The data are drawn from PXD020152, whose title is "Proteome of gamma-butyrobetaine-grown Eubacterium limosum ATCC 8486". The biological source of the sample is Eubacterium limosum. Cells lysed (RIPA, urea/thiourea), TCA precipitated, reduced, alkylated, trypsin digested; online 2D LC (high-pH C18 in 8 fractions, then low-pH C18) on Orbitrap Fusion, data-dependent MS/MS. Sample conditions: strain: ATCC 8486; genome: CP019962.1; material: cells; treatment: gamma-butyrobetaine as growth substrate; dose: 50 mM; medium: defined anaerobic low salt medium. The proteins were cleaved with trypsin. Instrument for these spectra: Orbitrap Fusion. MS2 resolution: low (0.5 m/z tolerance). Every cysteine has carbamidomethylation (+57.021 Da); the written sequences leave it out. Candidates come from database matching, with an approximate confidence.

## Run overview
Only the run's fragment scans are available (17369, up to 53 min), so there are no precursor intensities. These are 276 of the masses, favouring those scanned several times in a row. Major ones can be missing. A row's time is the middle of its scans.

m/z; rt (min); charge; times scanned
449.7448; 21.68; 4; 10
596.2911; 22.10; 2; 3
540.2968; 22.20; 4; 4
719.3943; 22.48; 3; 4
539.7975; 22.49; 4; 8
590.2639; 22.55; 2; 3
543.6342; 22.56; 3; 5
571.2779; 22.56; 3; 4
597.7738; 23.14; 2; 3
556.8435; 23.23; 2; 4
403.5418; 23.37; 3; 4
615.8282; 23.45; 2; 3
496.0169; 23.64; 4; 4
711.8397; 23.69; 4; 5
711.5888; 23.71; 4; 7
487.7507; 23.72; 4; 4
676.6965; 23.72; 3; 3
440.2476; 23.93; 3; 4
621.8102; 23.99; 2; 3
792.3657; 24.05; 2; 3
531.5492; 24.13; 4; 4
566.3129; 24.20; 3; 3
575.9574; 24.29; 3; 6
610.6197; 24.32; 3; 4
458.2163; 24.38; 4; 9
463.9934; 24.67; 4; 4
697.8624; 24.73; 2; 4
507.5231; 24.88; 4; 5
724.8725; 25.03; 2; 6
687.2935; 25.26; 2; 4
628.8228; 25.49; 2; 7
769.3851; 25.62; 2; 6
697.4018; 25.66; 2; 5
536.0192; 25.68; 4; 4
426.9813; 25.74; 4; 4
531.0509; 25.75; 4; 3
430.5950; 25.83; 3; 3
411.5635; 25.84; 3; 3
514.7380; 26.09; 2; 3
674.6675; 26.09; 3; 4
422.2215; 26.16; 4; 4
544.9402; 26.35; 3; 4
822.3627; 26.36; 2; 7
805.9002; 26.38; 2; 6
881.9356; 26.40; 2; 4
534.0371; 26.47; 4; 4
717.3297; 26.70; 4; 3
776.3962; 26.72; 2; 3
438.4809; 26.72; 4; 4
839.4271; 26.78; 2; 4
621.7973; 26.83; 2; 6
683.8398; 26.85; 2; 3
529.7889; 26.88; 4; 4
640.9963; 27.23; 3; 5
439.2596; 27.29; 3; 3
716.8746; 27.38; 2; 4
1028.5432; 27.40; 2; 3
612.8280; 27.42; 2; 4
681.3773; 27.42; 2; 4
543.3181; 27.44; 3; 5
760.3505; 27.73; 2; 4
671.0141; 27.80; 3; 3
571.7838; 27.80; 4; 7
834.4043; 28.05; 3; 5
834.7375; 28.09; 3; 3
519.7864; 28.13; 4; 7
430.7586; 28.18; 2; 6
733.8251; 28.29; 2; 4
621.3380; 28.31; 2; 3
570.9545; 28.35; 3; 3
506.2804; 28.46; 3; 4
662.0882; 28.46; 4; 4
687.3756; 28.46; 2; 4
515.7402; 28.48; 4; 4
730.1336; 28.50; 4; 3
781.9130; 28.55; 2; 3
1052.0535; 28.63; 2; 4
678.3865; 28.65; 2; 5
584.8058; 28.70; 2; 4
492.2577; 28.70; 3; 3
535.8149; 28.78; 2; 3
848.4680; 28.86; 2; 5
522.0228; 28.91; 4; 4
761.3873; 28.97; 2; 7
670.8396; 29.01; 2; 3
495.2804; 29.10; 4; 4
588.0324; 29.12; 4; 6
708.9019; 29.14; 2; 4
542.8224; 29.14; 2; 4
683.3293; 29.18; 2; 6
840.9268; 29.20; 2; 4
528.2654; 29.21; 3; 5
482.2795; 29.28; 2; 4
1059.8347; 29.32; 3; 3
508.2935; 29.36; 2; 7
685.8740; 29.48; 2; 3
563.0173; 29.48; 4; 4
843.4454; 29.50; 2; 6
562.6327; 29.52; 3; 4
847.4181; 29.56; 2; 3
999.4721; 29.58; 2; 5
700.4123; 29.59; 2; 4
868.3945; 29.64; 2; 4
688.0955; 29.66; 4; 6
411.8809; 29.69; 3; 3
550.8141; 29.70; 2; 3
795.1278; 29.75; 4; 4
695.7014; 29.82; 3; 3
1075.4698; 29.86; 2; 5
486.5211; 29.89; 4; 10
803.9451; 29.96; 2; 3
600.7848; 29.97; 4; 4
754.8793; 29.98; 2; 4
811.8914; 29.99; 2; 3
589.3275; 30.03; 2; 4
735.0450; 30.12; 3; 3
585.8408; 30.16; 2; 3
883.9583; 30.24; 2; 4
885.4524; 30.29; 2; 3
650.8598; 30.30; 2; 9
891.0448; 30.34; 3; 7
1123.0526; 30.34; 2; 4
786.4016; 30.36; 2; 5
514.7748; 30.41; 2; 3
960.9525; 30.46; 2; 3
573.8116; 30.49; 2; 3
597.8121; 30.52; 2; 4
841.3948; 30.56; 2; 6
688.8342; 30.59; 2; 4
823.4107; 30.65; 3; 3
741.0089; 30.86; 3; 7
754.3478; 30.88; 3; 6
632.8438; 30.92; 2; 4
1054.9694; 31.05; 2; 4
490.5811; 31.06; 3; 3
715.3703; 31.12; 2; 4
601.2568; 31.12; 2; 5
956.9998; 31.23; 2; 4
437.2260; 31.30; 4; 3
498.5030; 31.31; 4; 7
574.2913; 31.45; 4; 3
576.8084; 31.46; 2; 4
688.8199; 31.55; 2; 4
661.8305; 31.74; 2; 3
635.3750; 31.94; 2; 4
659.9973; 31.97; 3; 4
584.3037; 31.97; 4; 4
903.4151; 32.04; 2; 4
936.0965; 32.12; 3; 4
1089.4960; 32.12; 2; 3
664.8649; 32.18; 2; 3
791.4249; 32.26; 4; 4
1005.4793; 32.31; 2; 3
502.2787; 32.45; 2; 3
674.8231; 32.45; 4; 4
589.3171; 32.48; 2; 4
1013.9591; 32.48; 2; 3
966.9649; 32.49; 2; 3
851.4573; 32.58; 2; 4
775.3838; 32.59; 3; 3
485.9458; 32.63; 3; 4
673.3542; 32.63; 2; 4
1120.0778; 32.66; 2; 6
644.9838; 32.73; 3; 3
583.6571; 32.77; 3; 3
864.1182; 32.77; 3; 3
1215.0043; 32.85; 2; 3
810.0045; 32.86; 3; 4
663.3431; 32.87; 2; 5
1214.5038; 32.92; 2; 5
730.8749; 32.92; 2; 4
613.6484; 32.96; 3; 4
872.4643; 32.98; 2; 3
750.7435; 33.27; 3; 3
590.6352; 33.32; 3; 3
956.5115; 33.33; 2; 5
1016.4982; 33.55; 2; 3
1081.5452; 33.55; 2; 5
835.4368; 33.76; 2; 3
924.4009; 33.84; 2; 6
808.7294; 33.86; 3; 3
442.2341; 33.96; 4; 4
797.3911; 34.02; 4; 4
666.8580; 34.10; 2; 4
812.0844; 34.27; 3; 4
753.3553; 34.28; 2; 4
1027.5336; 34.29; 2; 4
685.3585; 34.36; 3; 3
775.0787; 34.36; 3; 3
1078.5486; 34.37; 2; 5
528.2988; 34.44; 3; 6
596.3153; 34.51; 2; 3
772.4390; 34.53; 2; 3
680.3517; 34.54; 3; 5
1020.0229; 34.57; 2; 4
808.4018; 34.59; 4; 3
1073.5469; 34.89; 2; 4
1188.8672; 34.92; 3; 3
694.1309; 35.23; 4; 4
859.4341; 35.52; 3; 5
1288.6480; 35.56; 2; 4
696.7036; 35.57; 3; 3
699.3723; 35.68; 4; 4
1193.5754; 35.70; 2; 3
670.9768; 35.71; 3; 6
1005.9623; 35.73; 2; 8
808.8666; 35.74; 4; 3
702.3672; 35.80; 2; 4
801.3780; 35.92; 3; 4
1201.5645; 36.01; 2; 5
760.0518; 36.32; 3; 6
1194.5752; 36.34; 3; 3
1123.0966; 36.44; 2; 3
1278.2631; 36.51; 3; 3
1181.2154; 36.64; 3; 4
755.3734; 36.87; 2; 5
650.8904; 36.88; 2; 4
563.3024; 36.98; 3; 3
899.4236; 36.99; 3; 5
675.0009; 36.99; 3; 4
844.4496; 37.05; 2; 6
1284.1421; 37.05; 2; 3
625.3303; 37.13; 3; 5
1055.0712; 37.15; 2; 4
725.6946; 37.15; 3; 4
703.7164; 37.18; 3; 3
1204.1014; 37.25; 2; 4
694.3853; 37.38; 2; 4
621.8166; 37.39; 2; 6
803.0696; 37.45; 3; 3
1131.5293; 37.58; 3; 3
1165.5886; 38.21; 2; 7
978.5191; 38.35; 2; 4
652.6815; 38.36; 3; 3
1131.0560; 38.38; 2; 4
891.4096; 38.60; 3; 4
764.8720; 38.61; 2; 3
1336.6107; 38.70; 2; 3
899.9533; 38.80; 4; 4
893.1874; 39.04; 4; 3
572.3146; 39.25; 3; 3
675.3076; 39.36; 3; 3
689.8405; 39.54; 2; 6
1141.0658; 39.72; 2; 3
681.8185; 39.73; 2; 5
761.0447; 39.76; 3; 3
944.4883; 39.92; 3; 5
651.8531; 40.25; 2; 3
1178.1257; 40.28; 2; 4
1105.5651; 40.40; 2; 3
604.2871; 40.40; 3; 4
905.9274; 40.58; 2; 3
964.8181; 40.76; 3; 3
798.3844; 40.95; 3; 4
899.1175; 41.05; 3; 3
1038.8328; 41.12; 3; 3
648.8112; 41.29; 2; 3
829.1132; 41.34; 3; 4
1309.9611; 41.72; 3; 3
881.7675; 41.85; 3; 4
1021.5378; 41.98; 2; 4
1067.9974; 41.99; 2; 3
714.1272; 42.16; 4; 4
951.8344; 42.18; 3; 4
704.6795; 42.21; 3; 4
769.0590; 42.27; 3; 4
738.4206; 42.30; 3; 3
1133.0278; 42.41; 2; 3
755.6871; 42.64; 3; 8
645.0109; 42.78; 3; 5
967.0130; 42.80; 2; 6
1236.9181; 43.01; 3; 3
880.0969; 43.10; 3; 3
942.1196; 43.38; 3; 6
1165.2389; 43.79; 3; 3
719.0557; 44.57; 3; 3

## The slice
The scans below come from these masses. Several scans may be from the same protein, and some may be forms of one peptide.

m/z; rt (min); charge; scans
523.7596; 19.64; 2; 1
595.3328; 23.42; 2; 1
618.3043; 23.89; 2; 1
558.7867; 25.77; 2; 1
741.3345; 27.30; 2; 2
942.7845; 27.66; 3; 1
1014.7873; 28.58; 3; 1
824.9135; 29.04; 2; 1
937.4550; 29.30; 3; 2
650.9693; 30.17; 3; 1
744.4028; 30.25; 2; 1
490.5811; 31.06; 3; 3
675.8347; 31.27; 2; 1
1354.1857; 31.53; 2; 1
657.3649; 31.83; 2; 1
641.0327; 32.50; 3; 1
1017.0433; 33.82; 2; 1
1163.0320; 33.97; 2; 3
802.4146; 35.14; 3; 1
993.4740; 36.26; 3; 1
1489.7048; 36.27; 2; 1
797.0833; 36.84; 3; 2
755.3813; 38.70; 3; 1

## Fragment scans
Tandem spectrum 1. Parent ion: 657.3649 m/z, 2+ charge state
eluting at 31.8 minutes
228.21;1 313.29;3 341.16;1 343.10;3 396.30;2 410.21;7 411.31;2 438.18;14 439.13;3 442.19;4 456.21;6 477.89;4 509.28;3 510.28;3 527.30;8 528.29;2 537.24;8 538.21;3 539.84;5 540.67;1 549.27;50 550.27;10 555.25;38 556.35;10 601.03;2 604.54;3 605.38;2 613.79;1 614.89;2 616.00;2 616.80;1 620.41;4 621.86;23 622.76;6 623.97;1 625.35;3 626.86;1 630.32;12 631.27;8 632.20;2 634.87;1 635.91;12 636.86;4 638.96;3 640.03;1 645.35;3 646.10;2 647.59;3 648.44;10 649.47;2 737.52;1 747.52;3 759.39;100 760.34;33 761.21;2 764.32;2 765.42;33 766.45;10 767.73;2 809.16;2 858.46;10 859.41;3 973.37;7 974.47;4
Putative peptide: LGGLDVPIPYNR
Confidence: firm, 99%
Protein: Alpha-ketoacid dehydrogenase subunit beta (B2M23_13205, A0AAC9W409)
Interpreted peaks:
549.27 → y4
759.39 → y6
858.46 → y7
456.21 → b5
555.25 → b6
765.42 → b8
645.35 → y5-NH3
438.18 → b5-H2O
537.24 → b6-H2O
747.52 → b8-H2O
313.29 → a4
527.30 → a6
648.44 → prec-H2O^2+
439.13 → b5-H2O 13C
538.21 → b6-H2O 13C
550.27 → y4 13C
556.35 → b6 13C
760.34 → y6 13C
766.45 → b8 13C
859.41 → y7 13C

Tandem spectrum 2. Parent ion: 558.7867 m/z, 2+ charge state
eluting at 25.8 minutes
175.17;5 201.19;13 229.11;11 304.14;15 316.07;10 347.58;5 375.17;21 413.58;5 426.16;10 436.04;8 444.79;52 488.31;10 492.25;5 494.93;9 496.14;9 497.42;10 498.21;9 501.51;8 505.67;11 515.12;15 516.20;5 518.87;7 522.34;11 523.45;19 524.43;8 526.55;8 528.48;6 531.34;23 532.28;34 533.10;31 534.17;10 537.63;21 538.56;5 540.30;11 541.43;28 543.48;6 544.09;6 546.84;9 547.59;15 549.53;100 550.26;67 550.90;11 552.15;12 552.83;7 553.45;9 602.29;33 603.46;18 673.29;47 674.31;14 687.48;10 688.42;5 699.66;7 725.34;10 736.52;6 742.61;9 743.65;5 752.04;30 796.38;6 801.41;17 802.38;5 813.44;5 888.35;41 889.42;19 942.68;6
Putative peptide: N[Deamidated]LSQANLAER
Confidence: firm, 98%
Protein: XRE family transcriptional regulator (B2M23_19735, A0AAC9W501)
Interpreted peaks:
175.17 → y1
304.14 → y2
375.17 → y3
488.31 → y4
602.29 → y5
673.29 → y6
801.41 → y7
888.35 → y8
444.79 → y8^2+
229.11 → b2
316.07 → b3
515.12 → b5
813.44 → b8
492.25 → y9-H2O^2+
426.16 → b4-H2O
725.34 → b7-NH3
796.38 → b8-NH3
201.19 → a2
549.53 → prec-H2O^2+
516.20 → b5 13C
674.31 → y6 13C
802.38 → y7 13C
889.42 → y8 13C

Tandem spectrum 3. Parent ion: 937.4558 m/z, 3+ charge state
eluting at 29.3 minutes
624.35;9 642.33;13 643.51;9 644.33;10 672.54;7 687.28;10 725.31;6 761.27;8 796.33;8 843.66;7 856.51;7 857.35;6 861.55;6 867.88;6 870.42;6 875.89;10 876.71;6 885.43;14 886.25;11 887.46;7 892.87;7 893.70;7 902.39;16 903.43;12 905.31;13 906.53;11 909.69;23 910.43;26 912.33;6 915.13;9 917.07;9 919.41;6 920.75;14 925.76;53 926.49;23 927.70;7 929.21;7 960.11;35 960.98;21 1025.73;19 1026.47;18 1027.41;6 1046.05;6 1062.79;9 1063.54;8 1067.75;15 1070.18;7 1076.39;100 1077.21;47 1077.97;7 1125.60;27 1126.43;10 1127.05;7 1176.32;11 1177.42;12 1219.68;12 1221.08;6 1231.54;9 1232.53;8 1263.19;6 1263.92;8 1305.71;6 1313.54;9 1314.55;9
Putative peptide: AITSSTVTMTNQTMGSVHYISPEQAR
Confidence: good, 90%
Protein: non-specific serine/threonine protein kinase (B2M23_10050, A0AAC9W348)
Interpreted peaks:
687.28 → y6
672.54 → y12^2+
909.69 → y16^2+
960.11 → y17^2+
1025.73 → y18^2+
1076.39 → y19^2+
1125.60 → y20^2+
1176.32 → y21^2+
1263.19 → y23^2+
1313.54 → y24^2+
761.27 → b8
1062.79 → b20^2+
642.33 → b7-H2O

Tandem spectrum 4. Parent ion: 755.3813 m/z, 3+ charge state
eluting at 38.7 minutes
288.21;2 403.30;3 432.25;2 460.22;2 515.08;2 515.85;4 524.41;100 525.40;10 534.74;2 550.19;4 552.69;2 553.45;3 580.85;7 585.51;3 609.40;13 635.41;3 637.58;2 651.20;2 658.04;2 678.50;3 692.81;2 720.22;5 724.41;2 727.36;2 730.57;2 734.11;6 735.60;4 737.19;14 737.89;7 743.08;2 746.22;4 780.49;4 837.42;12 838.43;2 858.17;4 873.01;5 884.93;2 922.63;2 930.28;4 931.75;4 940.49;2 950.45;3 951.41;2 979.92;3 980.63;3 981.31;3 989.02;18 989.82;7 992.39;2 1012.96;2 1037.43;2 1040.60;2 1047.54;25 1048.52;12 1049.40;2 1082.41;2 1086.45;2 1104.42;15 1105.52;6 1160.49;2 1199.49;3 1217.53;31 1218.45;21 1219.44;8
Putative peptide: GMVPVDDNYLIPIGETFVER
Confidence: firm, 99%
Protein: Alpha-ketoacid dehydrogenase subunit beta (B2M23_13205, A0AAC9W409)
Interpreted peaks:
403.30 → y3
550.19 → y4
780.49 → y6
837.42 → y7
950.45 → y8
1047.54 → y9
524.41 → y9^2+
1160.49 → y10
580.85 → y10^2+
637.58 → y11^2+
940.49 → y16^2+
989.02 → y17^2+
1104.42 → b10
552.69 → b10^2+
1217.53 → b11
609.40 → b11^2+
658.04 → b12^2+
743.08 → b14^2+
838.43 → y7 13C
951.41 → y8 13C
1048.52 → y9 13C
1105.52 → b10 13C
1218.45 → b11 13C

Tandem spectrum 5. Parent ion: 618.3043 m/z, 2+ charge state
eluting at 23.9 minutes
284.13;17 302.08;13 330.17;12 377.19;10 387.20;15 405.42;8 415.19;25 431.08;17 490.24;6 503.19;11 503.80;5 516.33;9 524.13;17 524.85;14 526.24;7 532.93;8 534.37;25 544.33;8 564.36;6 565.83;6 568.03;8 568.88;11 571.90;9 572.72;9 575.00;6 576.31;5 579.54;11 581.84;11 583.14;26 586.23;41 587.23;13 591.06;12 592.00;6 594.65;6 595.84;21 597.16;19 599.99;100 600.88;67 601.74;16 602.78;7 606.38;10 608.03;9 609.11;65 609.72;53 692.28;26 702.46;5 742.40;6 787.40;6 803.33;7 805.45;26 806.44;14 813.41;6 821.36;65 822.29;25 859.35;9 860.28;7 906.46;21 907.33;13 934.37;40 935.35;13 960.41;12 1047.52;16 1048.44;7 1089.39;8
Putative peptide: STLIEASEEEK
Confidence: firm, 99%
Protein: Chaperone protein HtpG (htpG, A0AAC9W1V7)
Interpreted peaks:
534.37 → y4
692.28 → y6
821.36 → y7
934.37 → y8
1047.52 → y9
575.00 → y10^2+
302.08 → b3
415.19 → b4
544.33 → b5
702.46 → b7
960.41 → b9
1089.39 → b10
803.33 → y7-H2O
565.83 → y10-H2O^2+
284.13 → b3-H2O
526.24 → b5-H2O
813.41 → b8-H2O
387.20 → a4 or y3-H2O
609.11 → prec-H2O^2+
822.29 → y7 13C
935.35 → y8 13C
1048.44 → y9 13C

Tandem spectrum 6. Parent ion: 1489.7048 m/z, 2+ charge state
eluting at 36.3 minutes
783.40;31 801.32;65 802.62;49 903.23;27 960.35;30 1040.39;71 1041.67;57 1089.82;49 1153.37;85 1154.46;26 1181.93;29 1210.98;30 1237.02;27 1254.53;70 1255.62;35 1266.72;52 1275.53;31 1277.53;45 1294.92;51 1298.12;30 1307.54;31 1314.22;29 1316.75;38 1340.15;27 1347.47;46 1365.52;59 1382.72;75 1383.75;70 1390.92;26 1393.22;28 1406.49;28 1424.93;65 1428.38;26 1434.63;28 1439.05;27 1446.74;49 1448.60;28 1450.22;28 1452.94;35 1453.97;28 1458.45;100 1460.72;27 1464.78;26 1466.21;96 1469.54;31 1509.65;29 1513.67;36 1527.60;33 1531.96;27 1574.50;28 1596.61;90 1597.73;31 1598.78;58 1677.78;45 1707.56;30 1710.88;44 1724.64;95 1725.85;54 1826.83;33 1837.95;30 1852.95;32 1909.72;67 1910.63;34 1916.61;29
Putative peptide: ITSQELEPGDAIQSENLLCEEFNVSR
Confidence: good, 90%
Protein: GntR family transcriptional regulator (B2M23_05765, A0A0U2WQM6)
Interpreted peaks:
1040.39 → y8
1153.37 → y9
1266.72 → y10
1509.65 → y12
1596.61 → y13
1724.64 → y14
1837.95 → y15
1210.98 → y21^2+
801.32 → b7
1254.53 → b12
1469.54 → b14
1598.78 → b15
783.40 → b7-H2O
1382.72 → b13 or y24^2+
1154.46 → y9 13C
1255.62 → b12 13C
1597.73 → y13 13C

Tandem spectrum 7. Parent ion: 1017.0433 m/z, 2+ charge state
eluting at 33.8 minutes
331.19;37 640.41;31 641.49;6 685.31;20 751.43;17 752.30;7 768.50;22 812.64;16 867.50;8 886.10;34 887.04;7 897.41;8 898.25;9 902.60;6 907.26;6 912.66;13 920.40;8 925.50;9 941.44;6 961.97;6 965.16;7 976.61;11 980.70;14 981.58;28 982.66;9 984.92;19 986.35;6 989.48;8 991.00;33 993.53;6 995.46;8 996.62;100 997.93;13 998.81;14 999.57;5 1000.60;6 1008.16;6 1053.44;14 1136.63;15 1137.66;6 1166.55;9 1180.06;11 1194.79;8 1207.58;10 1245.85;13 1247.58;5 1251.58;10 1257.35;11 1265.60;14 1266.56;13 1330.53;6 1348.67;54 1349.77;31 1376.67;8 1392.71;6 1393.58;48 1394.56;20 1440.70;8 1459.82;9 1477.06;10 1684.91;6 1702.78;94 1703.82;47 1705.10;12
Putative peptide: YVFM[Oxidation]QPN[Deamidated]GVLVQPLVPSK
Confidence: firm, 98%
Protein: XRE family transcriptional regulator (B2M23_19735, A0AAC9W501)
Interpreted peaks:
331.19 → y3
640.41 → y6
768.50 → y7
867.50 → y8
980.70 → y9
1136.63 → y11
1251.58 → y12
1348.67 → y13
1477.06 → y14
812.64 → y15^2+
886.10 → y16^2+
685.31 → b5
897.41 → b7
1053.44 → b9
1166.55 → b10
1265.60 → b11
1393.58 → b12
1702.78 → b15
751.43 → y7-NH3
1459.82 → y14-NH3
1247.58 → b11-H2O
1376.67 → b12-NH3
1684.91 → b15-H2O
1008.16 → prec-H2O^2+
641.49 → y6 13C
752.30 → y7-NH3 13C
1137.66 → y11 13C
1266.56 → b11 13C
1349.77 → y13 13C
1394.56 → b12 13C
1703.82 → b15 13C

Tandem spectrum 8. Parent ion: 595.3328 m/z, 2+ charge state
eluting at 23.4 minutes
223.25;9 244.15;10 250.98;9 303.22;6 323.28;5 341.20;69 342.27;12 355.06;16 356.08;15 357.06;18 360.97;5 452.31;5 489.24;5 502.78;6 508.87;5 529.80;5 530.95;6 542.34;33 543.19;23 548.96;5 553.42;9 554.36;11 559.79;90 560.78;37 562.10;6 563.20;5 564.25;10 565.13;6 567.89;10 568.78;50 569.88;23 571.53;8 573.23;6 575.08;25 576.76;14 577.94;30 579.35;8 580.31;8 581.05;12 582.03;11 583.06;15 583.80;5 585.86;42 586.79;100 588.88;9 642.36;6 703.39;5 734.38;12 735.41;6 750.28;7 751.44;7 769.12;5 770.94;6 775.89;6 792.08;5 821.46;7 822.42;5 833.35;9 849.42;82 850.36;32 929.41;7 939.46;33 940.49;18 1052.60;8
Putative peptide: HIQEELVPPK
Confidence: firm, 99%
Protein: non-specific serine/threonine protein kinase (B2M23_10050, A0AAC9W348)
Interpreted peaks:
244.15 → y2
341.20 → y3
553.42 → y5
939.46 → y8
1052.60 → y9
250.98 → b2
750.28 → b6
849.42 → b7
323.28 → y3-H2O
929.41 → b8-NH3
223.25 → a2
821.46 → a7
586.79 → prec-H2O^2+
850.36 → b7 13C
940.49 → y8 13C

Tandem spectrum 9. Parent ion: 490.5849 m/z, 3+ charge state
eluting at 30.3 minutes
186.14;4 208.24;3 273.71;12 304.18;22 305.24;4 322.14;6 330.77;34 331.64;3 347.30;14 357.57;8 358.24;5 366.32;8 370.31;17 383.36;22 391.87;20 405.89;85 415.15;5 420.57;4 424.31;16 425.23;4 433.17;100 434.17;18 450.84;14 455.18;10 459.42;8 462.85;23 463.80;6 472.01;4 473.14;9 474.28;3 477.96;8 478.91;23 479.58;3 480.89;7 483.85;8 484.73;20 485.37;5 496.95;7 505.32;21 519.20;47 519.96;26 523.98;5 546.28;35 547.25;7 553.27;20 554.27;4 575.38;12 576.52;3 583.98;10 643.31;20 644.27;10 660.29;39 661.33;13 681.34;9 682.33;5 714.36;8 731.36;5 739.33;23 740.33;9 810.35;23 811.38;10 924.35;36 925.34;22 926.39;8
Putative peptide: VPAGVEWANIEER
Confidence: firm, 99%
Protein: XRE family transcriptional regulator (B2M23_19735, A0AAC9W501)
Interpreted peaks:
304.18 → y2
433.17 → y3
546.28 → y4
273.71 → y4^2+
660.29 → y5
330.77 → y5^2+
731.36 → y6
366.32 → y6^2+
459.42 → y7^2+
523.98 → y8^2+
424.31 → b5
553.27 → b6
739.33 → b7
370.31 → b7^2+
810.35 → b8
405.89 → b8^2+
924.35 → b9
462.85 → b9^2+
519.20 → b10^2+
583.98 → b11^2+
415.15 → y3-H2O
643.31 → y5-NH3
714.36 → y6-NH3
484.73 → prec-H2O^3+
425.23 → b5 13C
434.17 → y3 13C
547.25 → y4 13C
554.27 → b6 13C
644.27 → y5-NH3 13C
661.33 → y5 13C
740.33 → b7 13C
811.38 → b8 13C
925.34 → b9 13C

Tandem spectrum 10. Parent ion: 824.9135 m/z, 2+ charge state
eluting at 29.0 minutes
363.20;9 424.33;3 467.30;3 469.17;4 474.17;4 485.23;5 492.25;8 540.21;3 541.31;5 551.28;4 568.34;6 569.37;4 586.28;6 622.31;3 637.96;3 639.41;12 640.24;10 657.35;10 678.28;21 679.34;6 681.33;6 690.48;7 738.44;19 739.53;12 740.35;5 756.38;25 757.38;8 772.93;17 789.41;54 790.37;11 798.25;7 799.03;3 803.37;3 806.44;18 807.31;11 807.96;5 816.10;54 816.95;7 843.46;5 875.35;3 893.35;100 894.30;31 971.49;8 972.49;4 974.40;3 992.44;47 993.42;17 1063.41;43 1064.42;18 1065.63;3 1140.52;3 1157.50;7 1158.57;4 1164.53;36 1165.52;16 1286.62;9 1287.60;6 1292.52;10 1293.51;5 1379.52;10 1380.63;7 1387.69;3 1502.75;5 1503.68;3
Putative peptide: LGVSQTAVSQWETDK
Confidence: firm, 99%
Protein: XRE family transcriptional regulator (B2M23_19735, A0AAC9W501)
Interpreted peaks:
363.20 → y3
492.25 → y4
678.28 → y5
806.44 → y6
893.35 → y7
992.44 → y8
1063.41 → y9
1164.53 → y10
1292.52 → y11
1379.52 → y12
690.48 → y12^2+
485.23 → b5
586.28 → b6
657.35 → b7
756.38 → b8
843.46 → b9
971.49 → b10
1157.50 → b11
1286.62 → b12
1387.69 → b13
1502.75 → b14
474.17 → y4-H2O
789.41 → y6-NH3
875.35 → y7-H2O
974.40 → y8-H2O
681.33 → y12-H2O^2+
467.30 → b5-H2O
568.34 → b6-H2O
639.41 → b7-H2O
738.44 → b8-H2O
1140.52 → b11-NH3
816.10 → prec-H2O^2+
679.34 → y5 13C
739.53 → b8-H2O 13C
757.38 → b8 13C
790.37 → y6-NH3 13C
807.31 → y6 13C
894.30 → y7 13C
972.49 → b10 13C
993.42 → y8 13C
1064.42 → y9 13C
1158.57 → b11 13C
1165.52 → y10 13C
1287.60 → b12 13C
1293.51 → y11 13C
1380.63 → y12 13C
1503.68 → b14 13C

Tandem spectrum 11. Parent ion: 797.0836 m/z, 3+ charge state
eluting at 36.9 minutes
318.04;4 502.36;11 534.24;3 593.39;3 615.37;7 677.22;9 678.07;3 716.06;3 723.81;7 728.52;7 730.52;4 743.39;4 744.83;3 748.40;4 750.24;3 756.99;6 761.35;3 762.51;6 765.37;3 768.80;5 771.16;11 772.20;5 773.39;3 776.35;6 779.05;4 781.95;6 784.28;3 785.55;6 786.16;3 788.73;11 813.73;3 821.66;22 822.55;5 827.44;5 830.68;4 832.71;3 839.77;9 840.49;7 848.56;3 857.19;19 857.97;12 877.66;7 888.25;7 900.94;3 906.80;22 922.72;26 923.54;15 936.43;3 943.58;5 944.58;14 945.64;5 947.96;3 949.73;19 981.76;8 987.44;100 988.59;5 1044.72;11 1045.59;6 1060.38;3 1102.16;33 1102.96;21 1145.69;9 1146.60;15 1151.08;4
Putative peptide: VSDDEMAPVFLKDDVLIVEVR
Confidence: firm, 99%
Protein: XRE family transcriptional regulator (B2M23_19735, A0AAC9W501)
Interpreted peaks:
502.36 → y4
615.37 → y5
728.52 → y6
593.39 → y10^2+
821.66 → y14^2+
857.19 → y15^2+
922.72 → y16^2+
987.44 → y17^2+
1044.72 → y18^2+
1102.16 → y19^2+
1145.69 → y20^2+
677.22 → b6
748.40 → b7
781.95 → b14^2+
944.58 → b9 or b17^2+
678.07 → b6 13C

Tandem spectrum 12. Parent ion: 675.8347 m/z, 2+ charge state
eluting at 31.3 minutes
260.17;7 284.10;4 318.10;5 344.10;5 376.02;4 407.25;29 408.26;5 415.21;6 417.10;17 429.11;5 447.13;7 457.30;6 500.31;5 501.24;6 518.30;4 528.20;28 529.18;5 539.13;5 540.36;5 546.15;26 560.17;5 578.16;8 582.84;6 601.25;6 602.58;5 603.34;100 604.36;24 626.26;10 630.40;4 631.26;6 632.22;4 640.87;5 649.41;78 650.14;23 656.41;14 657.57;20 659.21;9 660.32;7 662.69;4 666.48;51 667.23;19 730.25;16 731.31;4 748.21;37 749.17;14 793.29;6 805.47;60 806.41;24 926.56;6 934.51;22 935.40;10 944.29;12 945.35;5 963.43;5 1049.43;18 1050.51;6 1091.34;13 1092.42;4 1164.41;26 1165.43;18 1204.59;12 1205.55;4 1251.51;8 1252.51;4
Relative to scan 11, the neutral mass is about 1038.57 Da lighter. The peaks in common include that scan's b7. Shifted by that mass, divided by the ion's charge: that scan's y19^2+ to 582.84 (y10^2+ here), y20^2+ to 626.26 (y11^2+ here).
Putative peptide: VSDDEMAPVFLK
Confidence: firm, 99%
Protein: XRE family transcriptional regulator (B2M23_19735, A0AAC9W501)
Interpreted peaks:
260.17 → y2
407.25 → y3
603.34 → y5
805.47 → y7
934.51 → y8
1049.43 → y9
1164.41 → y10
582.84 → y10^2+
1251.51 → y11
626.26 → y11^2+
417.10 → b4
546.15 → b5
748.21 → b7
944.29 → b9
1091.34 → b10
1204.59 → b11
284.10 → b3-H2O
528.20 → b5-H2O
659.21 → b6-H2O
730.25 → b7-H2O
518.30 → a5
666.48 → prec-H2O^2+
408.26 → y3 13C
529.18 → b5-H2O 13C
604.36 → y5 13C
731.31 → b7-H2O 13C
749.17 → b7 13C
806.41 → y7 13C
935.40 → y8 13C
945.35 → b9 13C
1050.51 → y9 13C
1092.42 → b10 13C
1165.43 → y10 13C
1205.55 → b11 13C
1252.51 → y11 13C

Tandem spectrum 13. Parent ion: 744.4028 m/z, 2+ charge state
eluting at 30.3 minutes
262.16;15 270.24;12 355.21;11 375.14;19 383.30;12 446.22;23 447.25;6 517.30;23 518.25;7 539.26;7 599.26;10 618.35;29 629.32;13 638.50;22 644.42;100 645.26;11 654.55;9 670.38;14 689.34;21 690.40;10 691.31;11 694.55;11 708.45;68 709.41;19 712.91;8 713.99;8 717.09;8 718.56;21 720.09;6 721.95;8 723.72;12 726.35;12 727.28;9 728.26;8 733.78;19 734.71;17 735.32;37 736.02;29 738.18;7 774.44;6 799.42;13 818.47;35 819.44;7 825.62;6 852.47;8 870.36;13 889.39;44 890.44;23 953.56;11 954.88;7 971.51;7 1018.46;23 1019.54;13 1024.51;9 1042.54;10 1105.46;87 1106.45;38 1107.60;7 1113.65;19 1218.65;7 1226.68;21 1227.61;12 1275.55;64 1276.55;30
Putative peptide: VIGLSEAEATAAIDK
Confidence: firm, 99%
Protein: non-specific serine/threonine protein kinase (B2M23_10050, A0AAC9W348)
Interpreted peaks:
262.16 → y2
375.14 → y3
446.22 → y4
517.30 → y5
618.35 → y6
689.34 → y7
818.47 → y8
889.39 → y9
1018.46 → y10
1105.46 → y11
1218.65 → y12
1275.55 → y13
638.50 → y13^2+
270.24 → b3
383.30 → b4
599.26 → b6
670.38 → b7
799.42 → b8
870.36 → b9
971.51 → b10
1042.54 → b11
1113.65 → b12
1226.68 → b13
852.47 → b9-H2O
1024.51 → b11-H2O
355.21 → a4
735.32 → prec-H2O^2+
447.25 → y4 13C
518.25 → y5 13C
690.40 → y7 13C
819.44 → y8 13C
890.44 → y9 13C
1019.54 → y10 13C
1106.45 → y11 13C
1227.61 → b13 13C
1276.55 → y13 13C

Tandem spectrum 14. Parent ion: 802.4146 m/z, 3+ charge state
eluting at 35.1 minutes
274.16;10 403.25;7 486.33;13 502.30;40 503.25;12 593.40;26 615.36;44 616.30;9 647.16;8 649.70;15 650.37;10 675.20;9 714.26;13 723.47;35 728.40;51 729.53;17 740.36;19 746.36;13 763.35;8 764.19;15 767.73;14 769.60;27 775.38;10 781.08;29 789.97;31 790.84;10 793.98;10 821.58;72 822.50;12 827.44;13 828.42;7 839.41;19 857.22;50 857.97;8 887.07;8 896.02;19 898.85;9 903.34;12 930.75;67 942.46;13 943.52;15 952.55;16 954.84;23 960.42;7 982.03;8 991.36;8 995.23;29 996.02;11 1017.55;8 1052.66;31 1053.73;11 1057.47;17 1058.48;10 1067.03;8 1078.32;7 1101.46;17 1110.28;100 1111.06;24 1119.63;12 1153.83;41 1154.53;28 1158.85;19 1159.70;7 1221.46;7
Compared with scan 11, this peptide measures about 15.99 Da heavier. The peaks in common include scan 11's y4, y5, y6, y10^2+, y14^2+ and y15^2+. Moved by the same mass, divided by the ion's charge: that scan's b7 to 764.19, b14^2+ to 789.97, y16^2+ to 930.75, y17^2+ to 995.23, y18^2+ to 1052.66.
Putative peptide: VSDDEM[Oxidation]APVFLKDDVLIVEVR
Confidence: firm, 99%
Protein: XRE family transcriptional regulator (B2M23_19735, A0AAC9W501)
Interpreted peaks:
274.16 → y2
403.25 → y3
502.30 → y4
615.36 → y5
728.40 → y6
827.44 → y7
942.46 → y8
1057.47 → y9
593.40 → y10^2+
649.70 → y11^2+
723.47 → y12^2+
821.58 → y14^2+
857.22 → y15^2+
930.75 → y16^2+
995.23 → y17^2+
1052.66 → y18^2+
1110.28 → y19^2+
1153.83 → y20^2+
769.60 → y20^3+
764.19 → b7
960.42 → b9
789.97 → b14^2+
839.41 → b15^2+
896.02 → b16^2+
952.55 → b17^2+
887.07 → b16-H2O^2+
675.20 → b6-H2O or b12^2+
503.25 → y4 13C
616.30 → y5 13C
729.53 → y6 13C
828.42 → y7 13C
1058.48 → y9 13C

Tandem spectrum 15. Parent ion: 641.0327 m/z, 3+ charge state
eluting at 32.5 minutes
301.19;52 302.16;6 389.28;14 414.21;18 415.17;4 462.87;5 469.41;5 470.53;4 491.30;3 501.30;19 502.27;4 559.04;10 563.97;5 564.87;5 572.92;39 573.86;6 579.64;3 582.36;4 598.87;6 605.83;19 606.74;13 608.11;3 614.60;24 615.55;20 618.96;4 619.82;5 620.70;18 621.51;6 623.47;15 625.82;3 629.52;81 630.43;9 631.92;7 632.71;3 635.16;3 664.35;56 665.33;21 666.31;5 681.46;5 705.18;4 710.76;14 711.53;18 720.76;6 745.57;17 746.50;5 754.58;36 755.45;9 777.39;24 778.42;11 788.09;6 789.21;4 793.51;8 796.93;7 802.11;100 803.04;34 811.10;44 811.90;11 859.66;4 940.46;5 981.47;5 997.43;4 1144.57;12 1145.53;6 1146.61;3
Putative peptide: KGLAVLVNEGYIYSIPGK
Confidence: firm, 99%
Protein: GntR family transcriptional regulator (B2M23_05765, A0A0U2WQM6)
Interpreted peaks:
301.19 → y3
414.21 → y4
501.30 → y5
664.35 → y6
777.39 → y7
940.46 → y8
997.43 → y9
469.41 → b5
582.36 → b6
681.46 → b7
462.87 → b9^2+
981.47 → b10
491.30 → b10^2+
1144.57 → b11
572.92 → b11^2+
629.52 → b12^2+
710.76 → b13^2+
754.58 → b14^2+
811.10 → b15^2+
745.57 → b14-H2O^2+
802.11 → b15-H2O^2+
389.28 → y7^2+ or b8-H2O^2+
415.17 → y4 13C
502.27 → y5 13C
665.33 → y6 13C
1145.53 → b11 13C

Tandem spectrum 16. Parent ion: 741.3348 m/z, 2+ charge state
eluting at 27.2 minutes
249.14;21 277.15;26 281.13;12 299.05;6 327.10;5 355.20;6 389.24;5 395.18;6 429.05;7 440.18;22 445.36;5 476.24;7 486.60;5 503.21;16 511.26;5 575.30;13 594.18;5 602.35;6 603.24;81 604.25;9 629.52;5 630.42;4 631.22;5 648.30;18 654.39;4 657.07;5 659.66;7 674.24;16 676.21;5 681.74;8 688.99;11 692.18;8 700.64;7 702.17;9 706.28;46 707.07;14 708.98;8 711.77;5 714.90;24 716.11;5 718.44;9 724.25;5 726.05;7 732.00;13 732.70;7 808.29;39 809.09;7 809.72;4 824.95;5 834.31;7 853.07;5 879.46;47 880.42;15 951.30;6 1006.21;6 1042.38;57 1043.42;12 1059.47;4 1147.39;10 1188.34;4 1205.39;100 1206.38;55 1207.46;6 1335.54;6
Putative peptide: YIYYACGDSIEK
Confidence: firm, 99%
Protein: Chaperone protein HtpG (htpG, A0AAC9W1V7)
Interpreted peaks:
389.24 → y3
476.24 → y4
648.30 → y6
808.29 → y7
879.46 → y8
1042.38 → y9
1205.39 → y10
277.15 → b2
440.18 → b3
603.24 → b4
674.24 → b5
834.31 → b6
1006.21 → b8
1335.54 → b11
631.22 → y6-NH3
249.14 → a2
575.30 → a4
604.25 → b4 13C
809.09 → y7 13C
880.42 → y8 13C
1043.42 → y9 13C

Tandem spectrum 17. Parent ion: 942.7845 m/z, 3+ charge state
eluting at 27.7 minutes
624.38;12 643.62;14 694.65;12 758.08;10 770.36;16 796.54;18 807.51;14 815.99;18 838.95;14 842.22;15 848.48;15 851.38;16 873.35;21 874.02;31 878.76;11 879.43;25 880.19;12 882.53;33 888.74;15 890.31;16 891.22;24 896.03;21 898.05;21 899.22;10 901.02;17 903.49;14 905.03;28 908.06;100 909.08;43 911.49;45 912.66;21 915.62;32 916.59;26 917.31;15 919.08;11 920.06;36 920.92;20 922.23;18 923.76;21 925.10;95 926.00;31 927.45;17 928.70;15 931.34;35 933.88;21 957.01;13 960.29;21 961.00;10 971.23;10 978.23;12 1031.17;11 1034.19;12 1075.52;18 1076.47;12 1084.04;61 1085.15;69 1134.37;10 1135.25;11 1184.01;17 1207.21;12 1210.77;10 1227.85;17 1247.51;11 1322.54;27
Putative peptide: AITSSTVTMTNQTM[Oxidation]GSVHYISPEQAR
Confidence: tentative, 45%
Next best: AITSSTVTM[Oxidation]TNQTMGSVHYISPEQAR (speculative, 15%)
Too few site-determining ions to place the modification firmly.
Protein: non-specific serine/threonine protein kinase (B2M23_10050, A0AAC9W348), if the peptide is right
Interpreted peaks (top candidate):
796.54 → y14^2+
1084.04 → y19^2+
1184.01 → y21^2+
1227.85 → y22^2+

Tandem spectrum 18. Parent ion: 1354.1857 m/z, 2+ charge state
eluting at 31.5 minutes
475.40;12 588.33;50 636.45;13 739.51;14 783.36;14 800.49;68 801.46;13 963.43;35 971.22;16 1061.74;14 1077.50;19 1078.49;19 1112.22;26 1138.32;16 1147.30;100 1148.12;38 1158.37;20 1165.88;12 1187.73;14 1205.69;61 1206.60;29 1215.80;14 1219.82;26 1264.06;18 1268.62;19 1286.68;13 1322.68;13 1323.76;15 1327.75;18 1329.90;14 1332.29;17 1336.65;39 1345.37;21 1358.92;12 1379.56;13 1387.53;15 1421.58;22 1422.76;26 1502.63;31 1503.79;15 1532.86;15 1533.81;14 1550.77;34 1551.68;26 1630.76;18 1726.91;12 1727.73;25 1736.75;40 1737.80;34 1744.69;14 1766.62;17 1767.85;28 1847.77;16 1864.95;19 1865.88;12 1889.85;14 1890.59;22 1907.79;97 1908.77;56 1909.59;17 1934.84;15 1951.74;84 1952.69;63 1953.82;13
Relative to scan 10, the neutral mass is about 1058.54 Da heavier. Recurring here: scan 10's b10, b12, b13 and b14. Moved by the same mass: that scan's y3 to 1421.58 (y12 here), y4 to 1550.77 (y13 here), y5 to 1736.75 (y14 here), y6 to 1864.95 (y15 here), y7 to 1951.74 (y16 here).
Putative peptide: LGVSQTAVSQWETDKNYPDINTIK
Confidence: firm, 99%
Protein: XRE family transcriptional regulator (B2M23_19735, A0AAC9W501)
Interpreted peaks:
475.40 → y4
588.33 → y5
800.49 → y7
963.43 → y8
1077.50 → y9
1205.69 → y10
1421.58 → y12
1550.77 → y13
1736.75 → y14
1864.95 → y15
1951.74 → y16
1061.74 → y18^2+
1112.22 → y19^2+
1219.82 → y21^2+
971.22 → b10
1286.68 → b12
1387.53 → b13
1502.63 → b14
1630.76 → b15
1744.69 → b16
1907.79 → b17
783.36 → y7-NH3
1847.77 → y15-NH3
1934.84 → y16-NH3
739.51 → b8-NH3
1268.62 → b12-H2O
1726.91 → b16-H2O
1727.73 → b16-NH3
1889.85 → b17-H2O
1345.37 → prec-H2O^2+
801.46 → y7 13C
1206.60 → y10 13C
1503.79 → b14 13C
1551.68 → y13 13C
1737.80 → y14 13C
1865.88 → y15 13C
1908.77 → b17 13C
1952.69 → y16 13C

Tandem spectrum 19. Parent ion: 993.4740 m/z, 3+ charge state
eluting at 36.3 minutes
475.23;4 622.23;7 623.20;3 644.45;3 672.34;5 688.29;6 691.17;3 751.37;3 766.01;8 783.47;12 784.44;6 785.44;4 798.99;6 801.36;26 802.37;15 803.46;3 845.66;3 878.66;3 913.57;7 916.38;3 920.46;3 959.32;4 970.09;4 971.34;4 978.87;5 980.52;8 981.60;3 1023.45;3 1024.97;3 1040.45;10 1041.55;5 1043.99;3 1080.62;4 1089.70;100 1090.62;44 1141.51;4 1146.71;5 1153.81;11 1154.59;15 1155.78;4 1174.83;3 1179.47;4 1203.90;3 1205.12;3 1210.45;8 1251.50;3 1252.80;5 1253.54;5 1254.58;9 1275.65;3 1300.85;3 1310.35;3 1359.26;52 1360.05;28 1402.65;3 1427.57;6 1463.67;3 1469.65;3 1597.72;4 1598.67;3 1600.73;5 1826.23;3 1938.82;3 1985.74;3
Same neutral mass as scan 6, in a different charge state and at about the same time. Shared peaks include scan 6's b7, b12, b14 and y8.
Putative peptide: ITSQELEPGDAIQSENLLCEEFNVSR
Confidence: firm, 99%
Protein: GntR family transcriptional regulator (B2M23_05765, A0A0U2WQM6)
Interpreted peaks:
475.23 → y4
622.23 → y5
751.37 → y6
1040.45 → y8
798.99 → y13^2+
1089.70 → y19^2+
1153.81 → y20^2+
1210.45 → y21^2+
672.34 → b6
801.36 → b7
1141.51 → b11
1254.58 → b12
1469.65 → b14
913.57 → b17^2+
1938.82 → b18
970.09 → b18^2+
1359.26 → b24^2+
1402.65 → b25^2+
1023.45 → y8-NH3
783.47 → b7-H2O
623.20 → y5 13C
802.37 → b7 13C
1041.55 → y8 13C

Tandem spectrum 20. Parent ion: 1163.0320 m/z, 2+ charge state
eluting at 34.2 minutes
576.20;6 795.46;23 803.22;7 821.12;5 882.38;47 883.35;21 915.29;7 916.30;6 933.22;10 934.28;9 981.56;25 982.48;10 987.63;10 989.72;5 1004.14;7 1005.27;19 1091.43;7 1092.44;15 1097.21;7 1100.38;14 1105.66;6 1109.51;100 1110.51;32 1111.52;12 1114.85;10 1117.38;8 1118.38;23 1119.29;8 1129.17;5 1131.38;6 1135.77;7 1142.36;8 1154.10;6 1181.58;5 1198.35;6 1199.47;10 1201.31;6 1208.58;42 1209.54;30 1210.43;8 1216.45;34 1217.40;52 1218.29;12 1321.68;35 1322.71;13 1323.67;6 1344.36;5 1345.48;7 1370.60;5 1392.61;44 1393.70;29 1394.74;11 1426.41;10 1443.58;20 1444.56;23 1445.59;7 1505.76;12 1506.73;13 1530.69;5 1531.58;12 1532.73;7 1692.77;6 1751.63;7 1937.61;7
Putative peptide: DNCEDGEIALVQVSGYDAEIK
Confidence: good, 90%
Protein: XRE family transcriptional regulator (B2M23_19735, A0AAC9W501)
Interpreted peaks:
795.46 → y7
882.38 → y8
981.56 → y9
1109.51 → y10
1208.58 → y11
1321.68 → y12
1392.61 → y13
1505.76 → y14
1105.66 → y20^2+
933.22 → b8
1117.38 → b10
1216.45 → b11
1443.58 → b13
1530.69 → b14
1091.43 → y10-H2O
1092.44 → y10-NH3
803.22 → b7-NH3
915.29 → b8-H2O
1100.38 → b10-NH3
1198.35 → b11-H2O
1199.47 → b11-NH3
1154.10 → prec-H2O^2+
883.35 → y8 13C
982.48 → y9 13C
1110.51 → y10 13C
1209.54 → y11 13C
1322.71 → y12 13C
1393.70 → y13 13C
1506.73 → y14 13C

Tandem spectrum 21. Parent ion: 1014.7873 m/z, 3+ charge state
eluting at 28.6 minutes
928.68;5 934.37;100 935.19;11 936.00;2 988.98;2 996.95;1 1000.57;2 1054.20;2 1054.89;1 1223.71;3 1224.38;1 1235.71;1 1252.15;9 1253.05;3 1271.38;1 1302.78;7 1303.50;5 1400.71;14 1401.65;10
Putative peptide: IEPVTGPIESGYHEDDEEEDDLAQAQR
Confidence: good, 90%
Protein: non-specific serine/threonine protein kinase (B2M23_10050, A0AAC9W348)
Interpreted peaks:
1303.50 → y11
1223.71 → y21^2+
1252.15 → y22^2+
1302.78 → y23^2+
1400.71 → y25^2+
934.37 → y25^3+

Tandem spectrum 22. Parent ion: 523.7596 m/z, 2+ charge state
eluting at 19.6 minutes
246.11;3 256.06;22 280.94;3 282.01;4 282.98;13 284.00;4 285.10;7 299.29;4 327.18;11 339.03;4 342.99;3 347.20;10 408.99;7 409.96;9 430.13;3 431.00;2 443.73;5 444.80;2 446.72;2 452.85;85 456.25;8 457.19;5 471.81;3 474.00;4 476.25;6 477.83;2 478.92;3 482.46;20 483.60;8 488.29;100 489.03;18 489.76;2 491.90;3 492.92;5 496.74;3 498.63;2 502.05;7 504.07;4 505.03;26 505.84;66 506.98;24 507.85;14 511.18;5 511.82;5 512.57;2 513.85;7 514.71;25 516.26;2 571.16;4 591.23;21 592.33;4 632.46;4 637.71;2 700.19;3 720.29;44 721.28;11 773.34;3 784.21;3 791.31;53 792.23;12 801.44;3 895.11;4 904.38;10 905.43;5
Putative peptide: AAIAEDETAR
Confidence: firm, 99%
Protein: GntR family transcriptional regulator (B2M23_05765, A0A0U2WQM6)
Interpreted peaks:
246.11 → y2
347.20 → y3
476.25 → y4
591.23 → y5
720.29 → y6
791.31 → y7
904.38 → y8
452.85 → y8^2+
488.29 → y9^2+
256.06 → b3
327.18 → b4
456.25 → b5
571.16 → b6
700.19 → b7
801.44 → b8
514.71 → prec-H2O^2+
592.33 → y5 13C
721.28 → y6 13C
792.23 → y7 13C
905.43 → y8 13C

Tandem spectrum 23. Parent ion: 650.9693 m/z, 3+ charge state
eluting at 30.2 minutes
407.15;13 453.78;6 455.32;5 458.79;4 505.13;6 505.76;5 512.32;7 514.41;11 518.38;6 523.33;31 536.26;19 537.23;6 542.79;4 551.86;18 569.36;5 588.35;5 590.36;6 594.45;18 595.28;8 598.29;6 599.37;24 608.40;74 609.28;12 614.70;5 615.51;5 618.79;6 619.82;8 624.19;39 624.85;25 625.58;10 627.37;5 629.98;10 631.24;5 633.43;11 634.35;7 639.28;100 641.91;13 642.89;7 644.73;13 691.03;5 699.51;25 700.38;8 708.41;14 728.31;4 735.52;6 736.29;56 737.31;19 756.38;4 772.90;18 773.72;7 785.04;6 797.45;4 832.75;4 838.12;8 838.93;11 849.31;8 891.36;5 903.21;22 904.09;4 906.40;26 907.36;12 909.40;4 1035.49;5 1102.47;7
Putative peptide: SHPVCFSTEGISLEMEK
Confidence: firm, 99%
Protein: Chaperone protein HtpG (htpG, A0AAC9W1V7)
Interpreted peaks:
407.15 → y3
536.26 → y4
736.29 → y6
849.31 → y7
906.40 → y8
453.78 → y8^2+
1035.49 → y9
728.31 → b6
458.79 → b8^2+
523.33 → b9^2+
1102.47 → b10
551.86 → b10^2+
608.40 → b11^2+
708.41 → b13^2+
772.90 → b14^2+
903.21 → b16^2+
631.24 → y5-H2O
514.41 → b9-H2O^2+
599.37 → b11-H2O^2+
699.51 → b13-H2O^2+
537.23 → y4 13C
737.31 → y6 13C
907.36 → y8 13C

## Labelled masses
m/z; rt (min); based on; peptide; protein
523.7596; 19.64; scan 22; AAIAEDETAR; GntR family transcriptional regulator (A0A0U2WQM6)
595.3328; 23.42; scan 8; HIQEELVPPK; non-specific serine/threonine protein kinase (A0AAC9W348)
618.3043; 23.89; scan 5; STLIEASEEEK; htpG
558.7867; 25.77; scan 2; N[Deamidated]LSQANLAER; XRE family transcriptional regulator (A0AAC9W501)
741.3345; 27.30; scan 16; YIYYACGDSIEK; htpG
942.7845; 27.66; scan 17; AITSSTVTMTNQTM[Oxidation]GSVHYISPEQAR (only a guess); non-specific serine/threonine protein kinase (A0AAC9W348), if the peptide is right
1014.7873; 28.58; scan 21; IEPVTGPIESGYHEDDEEEDDLAQAQR; non-specific serine/threonine protein kinase (A0AAC9W348)
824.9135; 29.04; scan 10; LGVSQTAVSQWETDK; XRE family transcriptional regulator (A0AAC9W501)
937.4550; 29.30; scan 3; AITSSTVTMTNQTMGSVHYISPEQAR; non-specific serine/threonine protein kinase (A0AAC9W348)
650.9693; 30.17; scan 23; SHPVCFSTEGISLEMEK; htpG
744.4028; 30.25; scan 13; VIGLSEAEATAAIDK; non-specific serine/threonine protein kinase (A0AAC9W348)
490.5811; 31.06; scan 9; VPAGVEWANIEER; XRE family transcriptional regulator (A0AAC9W501)
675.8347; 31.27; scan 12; VSDDEMAPVFLK; XRE family transcriptional regulator (A0AAC9W501)
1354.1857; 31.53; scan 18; LGVSQTAVSQWETDKNYPDINTIK; XRE family transcriptional regulator (A0AAC9W501)
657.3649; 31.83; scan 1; LGGLDVPIPYNR; Alpha-ketoacid dehydrogenase subunit beta (A0AAC9W409)
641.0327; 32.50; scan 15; KGLAVLVNEGYIYSIPGK; GntR family transcriptional regulator (A0A0U2WQM6)
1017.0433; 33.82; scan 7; YVFM[Oxidation]QPN[Deamidated]GVLVQPLVPSK; XRE family transcriptional regulator (A0AAC9W501)
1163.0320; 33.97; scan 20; DNCEDGEIALVQVSGYDAEIK; XRE family transcriptional regulator (A0AAC9W501)
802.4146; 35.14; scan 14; VSDDEM[Oxidation]APVFLKDDVLIVEVR; XRE family transcriptional regulator (A0AAC9W501)
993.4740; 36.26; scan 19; ITSQELEPGDAIQSENLLCEEFNVSR; GntR family transcriptional regulator (A0A0U2WQM6)
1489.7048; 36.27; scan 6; ITSQELEPGDAIQSENLLCEEFNVSR; GntR family transcriptional regulator (A0A0U2WQM6)
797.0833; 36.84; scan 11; VSDDEMAPVFLKDDVLIVEVR; XRE family transcriptional regulator (A0AAC9W501)
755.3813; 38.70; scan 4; GMVPVDDNYLIPIGETFVER; Alpha-ketoacid dehydrogenase subunit beta (A0AAC9W409)

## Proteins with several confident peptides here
- Scans 1 and 4: 2 peptides of Alpha-ketoacid dehydrogenase subunit beta (B2M23_13205, A0AAC9W409). These scans cover residues 183-202 and 295-306 of its 331 residues.
- Scans 2, 7, 9, 10, 11, 12, 14, 18 and 20: 8 peptides of XRE family transcriptional regulator (B2M23_19735, A0AAC9W501). These scans cover residues 12-45, 78-90 and 112-171 of its 197 residues.
- Scans 3, 8, 13 and 21: 4 peptides of non-specific serine/threonine protein kinase (B2M23_10050, A0AAC9W348). These scans cover residues 157-182, 221-230, 299-325 and 431-445 of its 586 residues. Scan 17 may belong here too.
- Scans 5, 16 and 23: 3 peptides of Chaperone protein HtpG (htpG, A0AAC9W1V7). These scans cover residues 213-223, 441-452 and 545-561 of its 636 residues.
- Scans 6, 15, 19 and 22: 3 peptides of GntR family transcriptional regulator (B2M23_05765, A0A0U2WQM6). These scans cover residues 17-42, 47-64 and 179-188 of its 234 residues.